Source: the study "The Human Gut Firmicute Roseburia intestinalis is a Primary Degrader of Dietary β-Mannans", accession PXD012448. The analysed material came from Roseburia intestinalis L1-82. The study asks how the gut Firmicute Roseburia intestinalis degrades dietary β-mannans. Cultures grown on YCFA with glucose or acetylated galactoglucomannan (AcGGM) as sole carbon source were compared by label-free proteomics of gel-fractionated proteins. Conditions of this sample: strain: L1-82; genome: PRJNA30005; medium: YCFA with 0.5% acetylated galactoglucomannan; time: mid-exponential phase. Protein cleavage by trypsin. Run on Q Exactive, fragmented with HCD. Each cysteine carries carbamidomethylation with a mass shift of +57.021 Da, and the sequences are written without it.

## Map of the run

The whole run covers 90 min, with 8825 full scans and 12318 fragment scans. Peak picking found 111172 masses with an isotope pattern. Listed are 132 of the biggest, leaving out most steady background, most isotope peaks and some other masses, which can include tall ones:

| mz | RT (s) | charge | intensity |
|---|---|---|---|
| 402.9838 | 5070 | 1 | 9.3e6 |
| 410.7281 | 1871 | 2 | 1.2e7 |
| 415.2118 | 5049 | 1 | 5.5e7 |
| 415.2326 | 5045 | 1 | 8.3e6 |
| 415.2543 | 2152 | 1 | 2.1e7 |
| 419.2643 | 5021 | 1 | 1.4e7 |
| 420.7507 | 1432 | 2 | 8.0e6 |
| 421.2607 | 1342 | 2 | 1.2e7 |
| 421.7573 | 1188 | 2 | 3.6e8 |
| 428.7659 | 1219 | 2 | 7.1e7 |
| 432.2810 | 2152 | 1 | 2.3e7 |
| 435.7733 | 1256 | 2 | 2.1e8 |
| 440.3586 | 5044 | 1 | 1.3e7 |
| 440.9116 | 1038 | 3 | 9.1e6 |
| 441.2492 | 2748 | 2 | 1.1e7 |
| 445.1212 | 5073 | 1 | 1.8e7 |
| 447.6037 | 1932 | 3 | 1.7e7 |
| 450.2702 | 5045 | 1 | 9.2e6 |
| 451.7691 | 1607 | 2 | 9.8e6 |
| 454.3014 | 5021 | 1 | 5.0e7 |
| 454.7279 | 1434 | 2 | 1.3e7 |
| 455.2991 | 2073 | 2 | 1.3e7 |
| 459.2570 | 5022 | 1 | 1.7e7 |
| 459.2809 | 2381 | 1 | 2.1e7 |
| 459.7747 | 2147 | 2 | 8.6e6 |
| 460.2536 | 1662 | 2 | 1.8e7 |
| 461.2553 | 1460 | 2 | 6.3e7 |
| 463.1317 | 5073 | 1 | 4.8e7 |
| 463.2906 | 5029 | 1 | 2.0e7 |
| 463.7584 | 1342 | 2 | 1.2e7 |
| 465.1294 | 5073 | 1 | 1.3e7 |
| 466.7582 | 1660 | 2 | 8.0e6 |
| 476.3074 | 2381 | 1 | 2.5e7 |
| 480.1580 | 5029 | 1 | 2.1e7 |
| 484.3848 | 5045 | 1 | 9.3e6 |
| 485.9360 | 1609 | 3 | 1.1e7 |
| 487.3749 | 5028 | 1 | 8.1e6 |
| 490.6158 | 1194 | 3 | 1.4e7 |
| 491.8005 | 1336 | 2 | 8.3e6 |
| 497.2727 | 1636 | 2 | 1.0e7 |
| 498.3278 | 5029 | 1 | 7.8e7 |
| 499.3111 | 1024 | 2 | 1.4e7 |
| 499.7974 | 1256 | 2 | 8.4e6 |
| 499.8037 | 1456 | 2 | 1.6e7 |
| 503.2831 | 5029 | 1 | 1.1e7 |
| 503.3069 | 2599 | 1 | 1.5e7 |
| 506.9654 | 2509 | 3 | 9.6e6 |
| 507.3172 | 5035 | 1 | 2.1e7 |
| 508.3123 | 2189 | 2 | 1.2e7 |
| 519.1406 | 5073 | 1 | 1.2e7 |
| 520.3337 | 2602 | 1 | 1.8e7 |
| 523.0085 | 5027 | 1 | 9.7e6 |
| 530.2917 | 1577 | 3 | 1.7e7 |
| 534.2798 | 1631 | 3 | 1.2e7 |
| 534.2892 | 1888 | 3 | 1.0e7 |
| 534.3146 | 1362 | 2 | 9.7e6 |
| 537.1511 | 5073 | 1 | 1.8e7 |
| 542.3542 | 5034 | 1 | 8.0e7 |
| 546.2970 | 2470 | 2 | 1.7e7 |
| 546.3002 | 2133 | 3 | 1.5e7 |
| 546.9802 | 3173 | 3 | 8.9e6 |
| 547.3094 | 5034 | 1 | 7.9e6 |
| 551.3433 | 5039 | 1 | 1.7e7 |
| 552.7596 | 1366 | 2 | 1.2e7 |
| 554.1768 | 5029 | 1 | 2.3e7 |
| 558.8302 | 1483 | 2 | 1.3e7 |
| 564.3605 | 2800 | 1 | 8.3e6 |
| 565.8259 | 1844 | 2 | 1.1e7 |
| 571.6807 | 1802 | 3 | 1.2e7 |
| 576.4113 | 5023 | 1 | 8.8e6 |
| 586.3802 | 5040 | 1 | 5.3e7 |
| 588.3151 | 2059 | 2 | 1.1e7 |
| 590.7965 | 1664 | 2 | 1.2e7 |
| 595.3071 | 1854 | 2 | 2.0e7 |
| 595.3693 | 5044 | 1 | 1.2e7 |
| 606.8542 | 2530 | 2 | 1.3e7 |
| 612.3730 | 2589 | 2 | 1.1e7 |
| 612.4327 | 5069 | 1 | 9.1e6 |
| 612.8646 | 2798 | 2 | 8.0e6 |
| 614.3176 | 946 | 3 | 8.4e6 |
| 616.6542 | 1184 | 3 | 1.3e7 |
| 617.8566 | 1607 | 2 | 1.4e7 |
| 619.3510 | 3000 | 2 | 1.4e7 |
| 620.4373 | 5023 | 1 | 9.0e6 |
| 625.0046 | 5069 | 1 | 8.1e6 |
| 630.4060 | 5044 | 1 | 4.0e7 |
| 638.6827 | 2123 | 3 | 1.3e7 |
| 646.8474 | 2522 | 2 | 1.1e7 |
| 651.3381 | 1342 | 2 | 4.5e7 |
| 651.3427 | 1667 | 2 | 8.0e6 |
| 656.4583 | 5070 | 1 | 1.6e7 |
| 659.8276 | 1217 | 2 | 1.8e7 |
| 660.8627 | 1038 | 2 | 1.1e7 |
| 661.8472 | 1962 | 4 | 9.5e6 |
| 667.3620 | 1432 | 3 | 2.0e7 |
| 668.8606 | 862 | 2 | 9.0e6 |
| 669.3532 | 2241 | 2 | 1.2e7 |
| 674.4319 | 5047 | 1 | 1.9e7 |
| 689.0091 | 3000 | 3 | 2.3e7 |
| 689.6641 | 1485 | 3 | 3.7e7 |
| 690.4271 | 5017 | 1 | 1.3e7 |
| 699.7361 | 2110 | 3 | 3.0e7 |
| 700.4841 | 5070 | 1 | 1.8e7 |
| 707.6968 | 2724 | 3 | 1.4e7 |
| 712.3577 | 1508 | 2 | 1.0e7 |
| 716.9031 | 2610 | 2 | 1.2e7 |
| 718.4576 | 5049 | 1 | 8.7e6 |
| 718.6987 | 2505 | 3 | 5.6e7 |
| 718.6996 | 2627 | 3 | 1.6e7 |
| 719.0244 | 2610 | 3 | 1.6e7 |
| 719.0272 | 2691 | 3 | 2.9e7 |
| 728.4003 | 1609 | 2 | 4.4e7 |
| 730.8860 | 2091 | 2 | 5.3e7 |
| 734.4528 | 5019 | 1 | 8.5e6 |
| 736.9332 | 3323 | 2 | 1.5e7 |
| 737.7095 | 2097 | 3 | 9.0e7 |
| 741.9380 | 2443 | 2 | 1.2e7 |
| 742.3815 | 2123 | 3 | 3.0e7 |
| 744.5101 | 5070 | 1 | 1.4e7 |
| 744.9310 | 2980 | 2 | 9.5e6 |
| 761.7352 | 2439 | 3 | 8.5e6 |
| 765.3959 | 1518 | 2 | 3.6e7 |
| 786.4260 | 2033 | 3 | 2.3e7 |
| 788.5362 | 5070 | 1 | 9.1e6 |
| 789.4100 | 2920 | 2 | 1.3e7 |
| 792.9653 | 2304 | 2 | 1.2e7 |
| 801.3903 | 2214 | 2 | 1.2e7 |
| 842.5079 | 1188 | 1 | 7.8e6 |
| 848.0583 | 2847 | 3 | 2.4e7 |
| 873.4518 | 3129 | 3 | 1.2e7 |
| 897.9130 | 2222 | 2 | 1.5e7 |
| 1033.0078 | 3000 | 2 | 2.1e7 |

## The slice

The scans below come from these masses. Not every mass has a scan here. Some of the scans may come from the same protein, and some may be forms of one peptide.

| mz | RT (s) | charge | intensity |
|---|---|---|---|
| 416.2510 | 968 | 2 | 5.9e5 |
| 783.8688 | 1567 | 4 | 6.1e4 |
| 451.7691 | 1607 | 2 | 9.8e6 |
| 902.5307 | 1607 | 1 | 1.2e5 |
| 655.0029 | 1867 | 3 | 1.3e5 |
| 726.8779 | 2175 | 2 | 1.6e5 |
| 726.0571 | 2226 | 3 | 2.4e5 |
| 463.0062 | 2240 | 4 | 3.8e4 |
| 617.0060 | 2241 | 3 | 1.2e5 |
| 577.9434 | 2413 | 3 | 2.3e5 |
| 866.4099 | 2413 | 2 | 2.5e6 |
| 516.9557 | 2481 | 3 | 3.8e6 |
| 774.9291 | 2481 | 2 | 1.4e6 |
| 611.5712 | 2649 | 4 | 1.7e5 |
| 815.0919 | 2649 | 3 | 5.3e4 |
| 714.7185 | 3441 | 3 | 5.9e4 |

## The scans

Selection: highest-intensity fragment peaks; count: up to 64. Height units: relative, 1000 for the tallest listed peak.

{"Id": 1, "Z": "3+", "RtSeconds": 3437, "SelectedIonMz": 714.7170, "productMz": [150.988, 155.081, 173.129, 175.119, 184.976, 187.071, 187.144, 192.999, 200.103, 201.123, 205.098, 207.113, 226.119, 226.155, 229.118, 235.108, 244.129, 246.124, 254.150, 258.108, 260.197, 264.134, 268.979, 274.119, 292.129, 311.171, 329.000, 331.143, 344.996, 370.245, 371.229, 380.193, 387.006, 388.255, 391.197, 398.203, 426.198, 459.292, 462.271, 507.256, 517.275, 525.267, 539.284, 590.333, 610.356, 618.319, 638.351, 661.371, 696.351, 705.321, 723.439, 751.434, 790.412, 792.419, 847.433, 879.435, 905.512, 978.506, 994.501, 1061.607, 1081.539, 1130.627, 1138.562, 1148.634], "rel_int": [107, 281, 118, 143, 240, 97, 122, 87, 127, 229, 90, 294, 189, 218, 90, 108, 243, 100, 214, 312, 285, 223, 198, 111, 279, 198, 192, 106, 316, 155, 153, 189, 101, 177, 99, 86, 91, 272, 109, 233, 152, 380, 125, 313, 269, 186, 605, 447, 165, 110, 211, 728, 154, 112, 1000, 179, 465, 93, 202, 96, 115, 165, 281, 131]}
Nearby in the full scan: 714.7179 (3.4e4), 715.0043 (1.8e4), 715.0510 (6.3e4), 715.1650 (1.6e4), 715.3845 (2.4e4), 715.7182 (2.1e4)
Possible sequences:
  (pyro)-QADKVILPGVGSFGEAMAQLK - confident, 99%
Source protein: Imidazole glycerol phosphate synthase subunit HisH (hisH, C7G6V7)
Fragment ions:
y2: 260.197
y3: 388.255
y4: 459.292
y5: 590.333
y6: 661.371
y7: 790.412
y8: 847.433
y9: 994.501
y10: 1081.539
y11: 1138.562
y14++: 696.351
b4: 426.198
b5: 525.267
b6: 638.351
b7: 751.434
b9: 905.512
b11: 1061.607
b12: 1148.634
y3-H2O: 370.245
y3-NH3: 371.229
b5-H2O: 507.256
b12-H2O: 1130.627
a2: 155.081
a4: 398.203
a6: 610.356
a7: 723.439
internal-AD: 187.071
internal-AQ: 200.103
internal-FG: 205.098
internal-SF-CO: 207.113
internal-SF: 235.108
internal-DK: 244.129
internal-PGV: 254.150
internal-GEA: 258.108
internal-GSF-H2O: 274.119
internal-GSF: 292.129
internal-PGVG: 311.171
internal-MAQ: 331.143
internal-VGSF: 391.197

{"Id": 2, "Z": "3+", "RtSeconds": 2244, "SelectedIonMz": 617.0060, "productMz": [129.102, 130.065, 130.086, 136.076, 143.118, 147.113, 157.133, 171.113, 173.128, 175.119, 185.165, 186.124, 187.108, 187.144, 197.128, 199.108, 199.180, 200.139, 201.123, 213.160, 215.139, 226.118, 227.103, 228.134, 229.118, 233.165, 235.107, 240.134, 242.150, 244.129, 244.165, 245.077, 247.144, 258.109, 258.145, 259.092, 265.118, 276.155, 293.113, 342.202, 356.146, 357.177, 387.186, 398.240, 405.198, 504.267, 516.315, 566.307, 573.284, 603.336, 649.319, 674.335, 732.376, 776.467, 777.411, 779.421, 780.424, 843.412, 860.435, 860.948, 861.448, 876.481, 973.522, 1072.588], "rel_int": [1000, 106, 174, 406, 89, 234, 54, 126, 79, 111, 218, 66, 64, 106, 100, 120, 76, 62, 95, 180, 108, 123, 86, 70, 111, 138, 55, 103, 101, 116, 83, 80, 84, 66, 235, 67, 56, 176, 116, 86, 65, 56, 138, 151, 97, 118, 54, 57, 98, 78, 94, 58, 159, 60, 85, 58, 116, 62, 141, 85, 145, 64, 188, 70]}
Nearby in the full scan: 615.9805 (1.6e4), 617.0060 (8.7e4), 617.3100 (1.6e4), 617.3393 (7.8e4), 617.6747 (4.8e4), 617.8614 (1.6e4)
Possible sequences:
  KYELDKVIQEVVEEK - confident, 99%
Source protein: Imidazole glycerol phosphate synthase subunit HisH (hisH, C7G6V7)
Fragment ions:
y1: 147.113
y2: 276.155
y3: 405.198
y4: 504.267
y5: 603.336
y6: 732.376
y7: 860.435
y8: 973.522
y9: 1072.588
y13++: 779.421
y14++: 860.948
b5: 649.319
b6: 777.411
b7: 876.481
y1-H2O: 129.102
y1-NH3: 130.086
y2-H2O: 258.145
y3-H2O: 387.186
y7-NH3: 843.412
internal-QEV: 357.177
Imm-Y: 136.076
y14++ isotope: 861.448

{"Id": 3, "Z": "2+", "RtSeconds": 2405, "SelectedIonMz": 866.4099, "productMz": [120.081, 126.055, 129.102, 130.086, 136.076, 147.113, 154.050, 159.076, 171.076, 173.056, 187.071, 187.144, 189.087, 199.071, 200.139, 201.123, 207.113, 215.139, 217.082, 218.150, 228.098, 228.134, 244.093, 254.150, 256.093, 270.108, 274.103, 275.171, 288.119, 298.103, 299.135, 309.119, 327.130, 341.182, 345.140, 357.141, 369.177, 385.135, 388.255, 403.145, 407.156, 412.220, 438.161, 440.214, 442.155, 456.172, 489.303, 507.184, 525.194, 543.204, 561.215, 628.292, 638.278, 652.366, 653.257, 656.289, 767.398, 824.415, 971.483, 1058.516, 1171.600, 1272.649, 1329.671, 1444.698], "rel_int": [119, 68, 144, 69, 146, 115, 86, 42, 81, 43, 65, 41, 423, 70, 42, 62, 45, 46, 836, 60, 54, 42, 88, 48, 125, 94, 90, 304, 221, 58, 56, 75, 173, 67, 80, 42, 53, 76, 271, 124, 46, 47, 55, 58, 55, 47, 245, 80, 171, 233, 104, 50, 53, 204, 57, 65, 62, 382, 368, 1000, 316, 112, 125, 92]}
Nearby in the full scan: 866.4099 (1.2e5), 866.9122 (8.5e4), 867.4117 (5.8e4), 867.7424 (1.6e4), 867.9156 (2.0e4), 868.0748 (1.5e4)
Possible sequences:
  SEADGTISFGDYTLGAK - confident, 99%
Source protein: Endosialidase (ROSINTL182_06309, C7G8T3)
Fragment ions:
y1: 147.113
y2: 218.150
y3: 275.171
y4: 388.255
y5: 489.303
y6: 652.366
y7: 767.398
y8: 824.415
y9: 971.483
y10: 1058.516
y11: 1171.600
y12: 1272.649
y13: 1329.671
y14: 1444.698
b2: 217.082
b3: 288.119
b4: 403.145
b6: 561.215
y1-H2O: 129.102
y1-NH3: 130.086
y2-H2O: 200.139
y2-NH3: 201.123
b2-H2O: 199.071
b3-H2O: 270.108
b4-H2O: 385.135
b5-H2O: 442.155
b6-H2O: 543.204
b7-H2O: 656.289
a2: 189.087
internal-GT: 159.076
internal-DG: 173.056
internal-AD: 187.071
internal-TI-CO: 187.144
internal-TI: 215.139
internal-ADG: 244.093
internal-DGT-H2O: 256.093
internal-DGT: 274.103
internal-ADGT: 345.140
internal-SFGD: 407.156
Imm-F: 120.081
Imm-Y: 136.076

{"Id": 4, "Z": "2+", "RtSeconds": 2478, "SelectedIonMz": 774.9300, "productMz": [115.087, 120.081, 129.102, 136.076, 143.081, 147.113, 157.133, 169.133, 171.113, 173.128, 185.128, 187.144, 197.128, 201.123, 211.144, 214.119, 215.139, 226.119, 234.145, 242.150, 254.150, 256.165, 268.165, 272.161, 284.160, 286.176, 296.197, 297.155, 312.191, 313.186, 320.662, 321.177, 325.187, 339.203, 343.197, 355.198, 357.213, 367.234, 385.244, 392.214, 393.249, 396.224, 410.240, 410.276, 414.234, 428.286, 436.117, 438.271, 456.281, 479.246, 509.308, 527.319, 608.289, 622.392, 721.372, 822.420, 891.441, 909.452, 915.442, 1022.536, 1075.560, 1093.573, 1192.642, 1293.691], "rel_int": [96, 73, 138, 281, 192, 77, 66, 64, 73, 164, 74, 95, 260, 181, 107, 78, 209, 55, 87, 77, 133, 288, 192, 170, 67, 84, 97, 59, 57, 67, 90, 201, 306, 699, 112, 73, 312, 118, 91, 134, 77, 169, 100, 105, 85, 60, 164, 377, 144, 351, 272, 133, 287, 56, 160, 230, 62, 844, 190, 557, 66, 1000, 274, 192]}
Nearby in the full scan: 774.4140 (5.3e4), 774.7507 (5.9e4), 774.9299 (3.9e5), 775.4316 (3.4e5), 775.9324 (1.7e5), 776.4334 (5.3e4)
Possible sequences:
  AALTVAISTIESASSK - confident, 99%
Source protein: Small ribosomal subunit protein bS20 (rpsT, C7GEH0)
Fragment ions:
y1: 147.113
y2: 234.145
y3: 321.177
y4: 392.214
y5: 479.246
y6: 608.289
y7: 721.372
y8: 822.420
y9: 909.452
y10: 1022.536
y11: 1093.573
y12: 1192.642
y13: 1293.691
b2: 143.081
b3: 256.165
b4: 357.213
b5: 456.281
b6: 527.319
y1-H2O: 129.102
y9-H2O: 891.441
y11-H2O: 1075.560
b4-H2O: 339.203
b5-H2O: 438.271
b6-H2O: 509.308
b7-H2O: 622.392
a2: 115.087
a5: 428.286
internal-AL-CO: 157.133
internal-VA: 171.113
internal-TV-CO: 173.128
internal-AL: 185.128
internal-LT-CO: 187.144
internal-LT-H2O: 197.128
internal-TV: 201.123
internal-LT: 215.139
internal-TVA-H2O: 254.150
internal-ALT-H2O: 268.165
internal-TVA: 272.161
internal-ALT: 286.176
internal-ALTV: 385.244

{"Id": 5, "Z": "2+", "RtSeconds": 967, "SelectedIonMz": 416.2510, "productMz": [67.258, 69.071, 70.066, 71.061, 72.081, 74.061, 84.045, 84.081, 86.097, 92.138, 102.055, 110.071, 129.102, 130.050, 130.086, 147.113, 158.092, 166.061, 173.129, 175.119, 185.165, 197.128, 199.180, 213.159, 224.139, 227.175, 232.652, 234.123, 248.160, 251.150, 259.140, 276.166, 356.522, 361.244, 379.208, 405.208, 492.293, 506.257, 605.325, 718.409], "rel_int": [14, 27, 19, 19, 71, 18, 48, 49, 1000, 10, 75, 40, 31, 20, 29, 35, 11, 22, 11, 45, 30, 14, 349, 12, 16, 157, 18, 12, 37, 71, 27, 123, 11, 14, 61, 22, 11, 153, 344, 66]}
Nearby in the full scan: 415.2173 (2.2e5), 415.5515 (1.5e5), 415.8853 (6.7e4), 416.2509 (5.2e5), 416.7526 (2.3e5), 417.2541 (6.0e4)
Possible sequences:
  ILVTETR - confident, 99%
Source protein: Small ribosomal subunit protein bS20 (rpsT, C7GEH0)
Fragment ions:
y1: 175.119
y2: 276.166
y3: 405.208
y4: 506.257
y5: 605.325
y6: 718.409
b2: 227.175
y1-NH3: 158.092
y2-NH3: 259.140
a2: 199.180
internal-LV-CO: 185.165
internal-LV: 213.159
Imm-V: 72.081
Imm-T: 74.061
Imm-E-H2O: 84.045
Imm-L/I: 86.097
Imm-E: 102.055

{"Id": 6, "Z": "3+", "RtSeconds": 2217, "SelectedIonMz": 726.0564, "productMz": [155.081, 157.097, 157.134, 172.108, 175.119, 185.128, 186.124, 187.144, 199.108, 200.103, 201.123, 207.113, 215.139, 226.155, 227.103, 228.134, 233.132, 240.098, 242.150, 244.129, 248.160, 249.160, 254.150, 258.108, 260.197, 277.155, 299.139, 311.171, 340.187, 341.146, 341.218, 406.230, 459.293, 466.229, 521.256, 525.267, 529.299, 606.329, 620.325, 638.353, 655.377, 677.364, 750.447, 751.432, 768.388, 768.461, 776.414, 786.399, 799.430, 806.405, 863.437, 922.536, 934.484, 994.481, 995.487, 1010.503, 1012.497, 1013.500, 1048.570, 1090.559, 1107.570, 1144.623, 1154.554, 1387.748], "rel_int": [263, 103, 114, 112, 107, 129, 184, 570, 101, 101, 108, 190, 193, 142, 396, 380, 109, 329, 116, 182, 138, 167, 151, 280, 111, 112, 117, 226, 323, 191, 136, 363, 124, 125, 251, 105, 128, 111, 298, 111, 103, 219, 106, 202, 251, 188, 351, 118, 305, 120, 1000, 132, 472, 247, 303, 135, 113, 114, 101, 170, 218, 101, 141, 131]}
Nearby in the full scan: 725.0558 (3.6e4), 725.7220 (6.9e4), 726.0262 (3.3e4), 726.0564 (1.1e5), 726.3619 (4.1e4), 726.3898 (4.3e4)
Possible sequences:
  QADKVILPGVGSFGEAM(ox)AQLK selected as M+1 - confident, 99%
Source protein: Imidazole glycerol phosphate synthase subunit HisH (hisH, C7G6V7)
Fragment ions:
y2: 260.197
y4: 459.293
y5: 606.329
y6: 677.364
y7: 806.405
y8: 863.437
y9: 1010.503
y11: 1154.554
b2: 200.103
b6: 655.377
b7: 768.461
b9: 922.536
y8-CH4SO: 799.430
y11-CH4SO: 1090.559
b5-NH3: 525.267
b6-NH3: 638.353
b7-H2O: 750.447
b7-NH3: 751.432
b16-H2O++: 776.414
a2: 172.108
internal-GEA-H2O: 240.098
internal-VGS: 244.129
internal-PGV: 254.150
internal-GEA: 258.108
internal-PGVG: 311.171

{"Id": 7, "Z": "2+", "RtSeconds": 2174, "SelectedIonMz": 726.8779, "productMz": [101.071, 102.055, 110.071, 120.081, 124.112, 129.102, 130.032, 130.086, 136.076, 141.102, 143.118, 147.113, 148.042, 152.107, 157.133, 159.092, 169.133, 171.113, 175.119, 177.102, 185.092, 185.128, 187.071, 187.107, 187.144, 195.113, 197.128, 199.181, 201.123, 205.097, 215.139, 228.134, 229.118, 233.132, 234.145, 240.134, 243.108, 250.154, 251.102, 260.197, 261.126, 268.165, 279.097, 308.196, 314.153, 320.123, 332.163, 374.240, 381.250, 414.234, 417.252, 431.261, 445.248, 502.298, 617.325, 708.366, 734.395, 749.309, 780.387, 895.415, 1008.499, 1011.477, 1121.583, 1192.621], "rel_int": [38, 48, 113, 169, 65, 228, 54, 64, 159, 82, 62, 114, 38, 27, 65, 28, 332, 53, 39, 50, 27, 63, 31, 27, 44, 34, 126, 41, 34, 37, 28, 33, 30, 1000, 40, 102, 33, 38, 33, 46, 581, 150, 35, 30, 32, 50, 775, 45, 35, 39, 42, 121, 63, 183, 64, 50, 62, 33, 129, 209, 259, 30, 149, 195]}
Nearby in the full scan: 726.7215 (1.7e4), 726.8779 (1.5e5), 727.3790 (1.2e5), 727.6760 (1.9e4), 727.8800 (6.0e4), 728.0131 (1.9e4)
Possible sequences:
  M(ox)IAIIDYDAGNLK - confident, 99%
Source protein: Imidazole glycerol phosphate synthase subunit HisH (hisH, C7G6V7)
Fragment ions:
y1: 147.113
y2: 260.197
y3: 374.240
y4: 431.261
y5: 502.298
y6: 617.325
y7: 780.387
y8: 895.415
y9: 1008.499
y10: 1121.583
y11: 1192.621
b2: 261.126
b3: 332.163
b4: 445.248
y1-H2O: 129.102
y1-NH3: 130.086
y4-NH3: 414.234
b2-CH4SO: 197.128
b3-CH4SO: 268.165
b3-H2O: 314.153
b4-CH4SO: 381.250
a2: 233.132
a4: 417.252
internal-IA-CO: 157.133
internal-IA: 185.128
internal-DA: 187.071
internal-ID-CO: 201.123
internal-NL: 228.134
internal-ID: 229.118
internal-AGN: 243.108
internal-DY-CO: 251.102
internal-DY: 279.097
Imm-Y: 136.076

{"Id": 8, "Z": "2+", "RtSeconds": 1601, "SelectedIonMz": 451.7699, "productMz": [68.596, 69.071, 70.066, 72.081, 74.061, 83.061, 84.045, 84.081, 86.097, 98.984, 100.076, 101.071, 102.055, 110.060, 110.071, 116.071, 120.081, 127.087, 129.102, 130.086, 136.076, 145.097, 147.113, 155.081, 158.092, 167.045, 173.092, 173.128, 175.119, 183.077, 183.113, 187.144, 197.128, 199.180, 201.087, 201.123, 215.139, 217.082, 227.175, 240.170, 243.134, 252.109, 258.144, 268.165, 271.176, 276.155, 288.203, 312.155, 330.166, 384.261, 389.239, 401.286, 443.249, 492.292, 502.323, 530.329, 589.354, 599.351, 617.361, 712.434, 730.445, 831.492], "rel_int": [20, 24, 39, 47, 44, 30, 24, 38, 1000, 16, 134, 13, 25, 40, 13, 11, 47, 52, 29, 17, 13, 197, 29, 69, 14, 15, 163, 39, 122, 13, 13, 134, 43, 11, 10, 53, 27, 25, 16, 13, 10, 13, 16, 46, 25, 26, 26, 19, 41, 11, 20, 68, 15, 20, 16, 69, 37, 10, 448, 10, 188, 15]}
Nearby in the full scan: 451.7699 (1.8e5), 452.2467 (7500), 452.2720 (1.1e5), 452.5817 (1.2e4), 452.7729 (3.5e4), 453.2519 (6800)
Possible sequences:
  ATISELIR - confident, 99%
Source protein: Endosialidase (ROSINTL182_06309, C7G8T3)
Fragment ions:
y1: 175.119
y2: 288.203
y3: 401.286
y4: 530.329
y5: 617.361
y6: 730.445
y7: 831.492
b2: 173.092
y1-NH3: 158.092
y2-NH3: 271.176
y3-NH3: 384.261
y5-H2O: 599.351
y6-H2O: 712.434
b2-H2O: 155.081
b3-H2O: 268.165
a2: 145.097
internal-IS-CO: 173.128
internal-IS-H2O: 183.113
internal-TI-CO: 187.144
internal-TI-H2O: 197.128
internal-LI-CO: 199.180
internal-IS: 201.123
internal-TI: 215.139
internal-SE: 217.082
internal-LI: 227.175
internal-EL: 243.134
internal-ISE-H2O: 312.155
internal-ISE: 330.166
internal-ISEL: 443.249
Imm-T: 74.061
Imm-E-H2O: 84.045
Imm-L/I: 86.097
Imm-E: 102.055

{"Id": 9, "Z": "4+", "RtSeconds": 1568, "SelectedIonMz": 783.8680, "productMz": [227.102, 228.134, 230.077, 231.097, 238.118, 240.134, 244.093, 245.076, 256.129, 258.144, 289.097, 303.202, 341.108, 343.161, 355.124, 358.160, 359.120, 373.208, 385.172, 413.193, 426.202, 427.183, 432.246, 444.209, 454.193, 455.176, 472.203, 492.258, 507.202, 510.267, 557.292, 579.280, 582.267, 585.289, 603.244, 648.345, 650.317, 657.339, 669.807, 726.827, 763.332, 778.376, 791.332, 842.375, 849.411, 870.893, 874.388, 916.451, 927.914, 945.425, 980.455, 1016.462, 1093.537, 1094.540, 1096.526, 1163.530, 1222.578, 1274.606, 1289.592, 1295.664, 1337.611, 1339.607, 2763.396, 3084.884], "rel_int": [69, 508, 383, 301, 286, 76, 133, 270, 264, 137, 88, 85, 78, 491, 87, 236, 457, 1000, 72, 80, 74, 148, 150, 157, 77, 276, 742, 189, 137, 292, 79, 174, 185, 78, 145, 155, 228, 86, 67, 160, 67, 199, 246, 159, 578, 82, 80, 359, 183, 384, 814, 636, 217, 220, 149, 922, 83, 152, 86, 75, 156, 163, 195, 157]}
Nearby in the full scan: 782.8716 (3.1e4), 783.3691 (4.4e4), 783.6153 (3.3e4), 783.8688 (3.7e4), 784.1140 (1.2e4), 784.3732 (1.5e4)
Possible sequences:
  ATTEYGTHIHASVEQDNIFACQFHPEK selected as M+2 - fairly confident, 90%
Source protein: Imidazole glycerol phosphate synthase subunit HisH (hisH, C7G6V7)
Fragment ions:
y3: 373.208
y4: 510.267
y5: 657.339
y7: 945.425
y8: 1016.462
y9: 1163.530
y9++: 582.267
b16++: 870.893
b17++: 927.914
b23+++: 874.388
y2-H2O: 258.144
y4-H2O: 492.258
b3-H2O: 256.129
b4-H2O: 385.172
internal-DNI: 343.161
internal-QFH: 413.193
internal-SVEQ: 444.209
internal-VEQD: 472.203
internal-FACQ: 507.202

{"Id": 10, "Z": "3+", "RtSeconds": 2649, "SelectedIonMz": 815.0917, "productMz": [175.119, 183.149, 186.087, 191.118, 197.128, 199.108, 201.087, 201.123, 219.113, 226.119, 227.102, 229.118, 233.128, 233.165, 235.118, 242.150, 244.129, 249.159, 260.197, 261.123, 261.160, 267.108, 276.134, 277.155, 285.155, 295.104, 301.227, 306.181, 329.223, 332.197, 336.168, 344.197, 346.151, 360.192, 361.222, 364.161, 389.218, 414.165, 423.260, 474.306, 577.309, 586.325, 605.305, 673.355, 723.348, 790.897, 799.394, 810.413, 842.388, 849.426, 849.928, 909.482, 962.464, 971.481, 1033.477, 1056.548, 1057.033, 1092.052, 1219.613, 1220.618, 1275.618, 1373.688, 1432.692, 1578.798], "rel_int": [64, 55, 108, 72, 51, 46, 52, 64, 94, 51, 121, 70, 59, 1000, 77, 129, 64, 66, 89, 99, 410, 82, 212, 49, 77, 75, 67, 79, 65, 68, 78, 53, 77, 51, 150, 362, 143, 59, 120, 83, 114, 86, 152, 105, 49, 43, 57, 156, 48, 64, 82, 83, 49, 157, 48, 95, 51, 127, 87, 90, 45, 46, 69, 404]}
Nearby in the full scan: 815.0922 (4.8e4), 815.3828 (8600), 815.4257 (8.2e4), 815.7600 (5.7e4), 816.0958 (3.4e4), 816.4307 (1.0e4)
Possible sequences:
  LFAGLPEHPYVYFVHSYYLK - confident, 99%
Source protein: Imidazole glycerol phosphate synthase subunit HisH (hisH, C7G6V7)
Fragment ions:
y2: 260.197
y3: 423.260
y4: 586.325
y5: 673.355
y6: 810.413
y7: 909.482
y8: 1056.548
y9: 1219.613
y12: 1578.798
y15++: 971.481
y18++: 1092.052
b2: 261.160
b3: 332.197
b4: 389.218
y4-NH3++: 285.155
y13-H2O++: 849.426
a2: 233.165
a4: 361.222
internal-FA-CO: 191.118
internal-PE-CO: 199.108
internal-FA: 219.113
internal-PE: 227.102
internal-PY-CO: 233.128
internal-HP: 235.118
internal-AGL: 242.150
internal-YL-CO: 249.159
internal-PY: 261.123
internal-EH: 267.108
internal-FAG: 276.134
internal-YL: 277.155
internal-PEH-H2O: 346.151
internal-PYV: 360.192
internal-PEH: 364.161
internal-SYY: 414.165
internal-PEHPYV: 723.348
y13-H2O++ isotope: 849.928
y9 isotope: 1220.618

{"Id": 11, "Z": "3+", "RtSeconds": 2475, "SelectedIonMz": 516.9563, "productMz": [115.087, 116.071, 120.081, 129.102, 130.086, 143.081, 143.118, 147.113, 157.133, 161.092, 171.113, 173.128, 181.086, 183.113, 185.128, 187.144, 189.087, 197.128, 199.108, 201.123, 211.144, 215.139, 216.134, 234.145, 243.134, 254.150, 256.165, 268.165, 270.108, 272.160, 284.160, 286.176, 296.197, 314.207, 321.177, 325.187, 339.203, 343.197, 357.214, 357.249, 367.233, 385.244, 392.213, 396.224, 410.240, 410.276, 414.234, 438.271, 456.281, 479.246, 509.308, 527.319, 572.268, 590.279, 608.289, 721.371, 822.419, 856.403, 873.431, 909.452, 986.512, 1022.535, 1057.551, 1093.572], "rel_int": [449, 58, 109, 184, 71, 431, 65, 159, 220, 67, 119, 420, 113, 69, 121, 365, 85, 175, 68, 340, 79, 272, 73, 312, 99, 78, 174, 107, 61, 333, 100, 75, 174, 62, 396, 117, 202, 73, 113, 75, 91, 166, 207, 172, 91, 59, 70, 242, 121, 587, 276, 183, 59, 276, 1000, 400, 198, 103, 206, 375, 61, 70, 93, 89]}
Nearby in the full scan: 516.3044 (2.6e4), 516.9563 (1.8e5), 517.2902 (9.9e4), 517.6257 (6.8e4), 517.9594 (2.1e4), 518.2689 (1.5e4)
Same neutral mass as scan 4, in a different charge state and at about the same time. The peaks in common include that scan's y4, y5, y6, y7, y8, y9, y10 and y11.
Possible sequences:
  AALTVAISTIESASSK - confident, 99%
Source protein: Small ribosomal subunit protein bS20 (rpsT, C7GEH0)
Fragment ions:
y1: 147.113
y2: 234.145
y3: 321.177
y3++: 161.092
y4: 392.213
y5: 479.246
y6: 608.289
y7: 721.371
y8: 822.419
y9: 909.452
y10: 1022.535
y11: 1093.572
b2: 143.081
b3: 256.165
b4: 357.214
b5: 456.281
b6: 527.319
y1-H2O: 129.102
y1-NH3: 130.086
y2-H2O: 216.134
y6-H2O: 590.279
b4-H2O: 339.203
b5-H2O: 438.271
b6-H2O: 509.308
a2: 115.087
internal-VA-CO: 143.118
internal-AL-CO: 157.133
internal-VA: 171.113
internal-TV-CO: 173.128
internal-TV-H2O: 183.113
internal-AL: 185.128
internal-LT-CO: 187.144
internal-ST: 189.087
internal-LT-H2O: 197.128
internal-TV: 201.123
internal-LT: 215.139
internal-IE: 243.134
internal-TVA-H2O: 254.150
internal-ALT-H2O: 268.165
internal-TVA: 272.160
internal-ALT: 286.176
internal-LTV-H2O: 296.197
internal-LTV: 314.207
internal-ALTV: 385.244

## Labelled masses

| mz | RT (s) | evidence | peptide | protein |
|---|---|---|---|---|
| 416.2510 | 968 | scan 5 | ILVTETR | rpsT |
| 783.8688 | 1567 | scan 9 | ATTEYGTHIHASVEQDNIFACQFHPEK selected as M+2 | hisH |
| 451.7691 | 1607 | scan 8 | ATISELIR | Endosialidase (C7G8T3) |
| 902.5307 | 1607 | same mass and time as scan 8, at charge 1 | ATISELIR | Endosialidase (C7G8T3) |
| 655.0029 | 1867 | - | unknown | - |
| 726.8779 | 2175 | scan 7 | M(ox)IAIIDYDAGNLK | hisH |
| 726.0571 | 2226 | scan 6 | QADKVILPGVGSFGEAM(ox)AQLK selected as M+1 | hisH |
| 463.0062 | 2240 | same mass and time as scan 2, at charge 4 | KYELDKVIQEVVEEK | hisH |
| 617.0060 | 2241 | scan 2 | KYELDKVIQEVVEEK | hisH |
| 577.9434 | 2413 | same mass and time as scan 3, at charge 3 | SEADGTISFGDYTLGAK | Endosialidase (C7G8T3) |
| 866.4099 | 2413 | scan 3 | SEADGTISFGDYTLGAK | Endosialidase (C7G8T3) |
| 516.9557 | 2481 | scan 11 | AALTVAISTIESASSK | rpsT |
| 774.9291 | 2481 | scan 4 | AALTVAISTIESASSK | rpsT |
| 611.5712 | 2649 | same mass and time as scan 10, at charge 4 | LFAGLPEHPYVYFVHSYYLK | hisH |
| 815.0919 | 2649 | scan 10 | LFAGLPEHPYVYFVHSYYLK | hisH |
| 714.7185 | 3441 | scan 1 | (pyro)-QADKVILPGVGSFGEAMAQLK | hisH |

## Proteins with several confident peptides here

- Scans 1, 2, 6, 7, 9 and 10: 5 peptides of Imidazole glycerol phosphate synthase subunit HisH (hisH, C7G6V7). These scans cover residues 1-13, 37-72, 132-151 and 160-186 of its 201 residues.
- Scans 3 and 8: 2 peptides of Endosialidase (ROSINTL182_06309, C7G8T3). These scans cover residues 27-51 of its 161 residues.
- Scans 4, 5 and 11: 2 peptides of Small ribosomal subunit protein bS20 (rpsT, C7GEH0). These scans cover residues 23-29 and 61-76 of its 99 residues.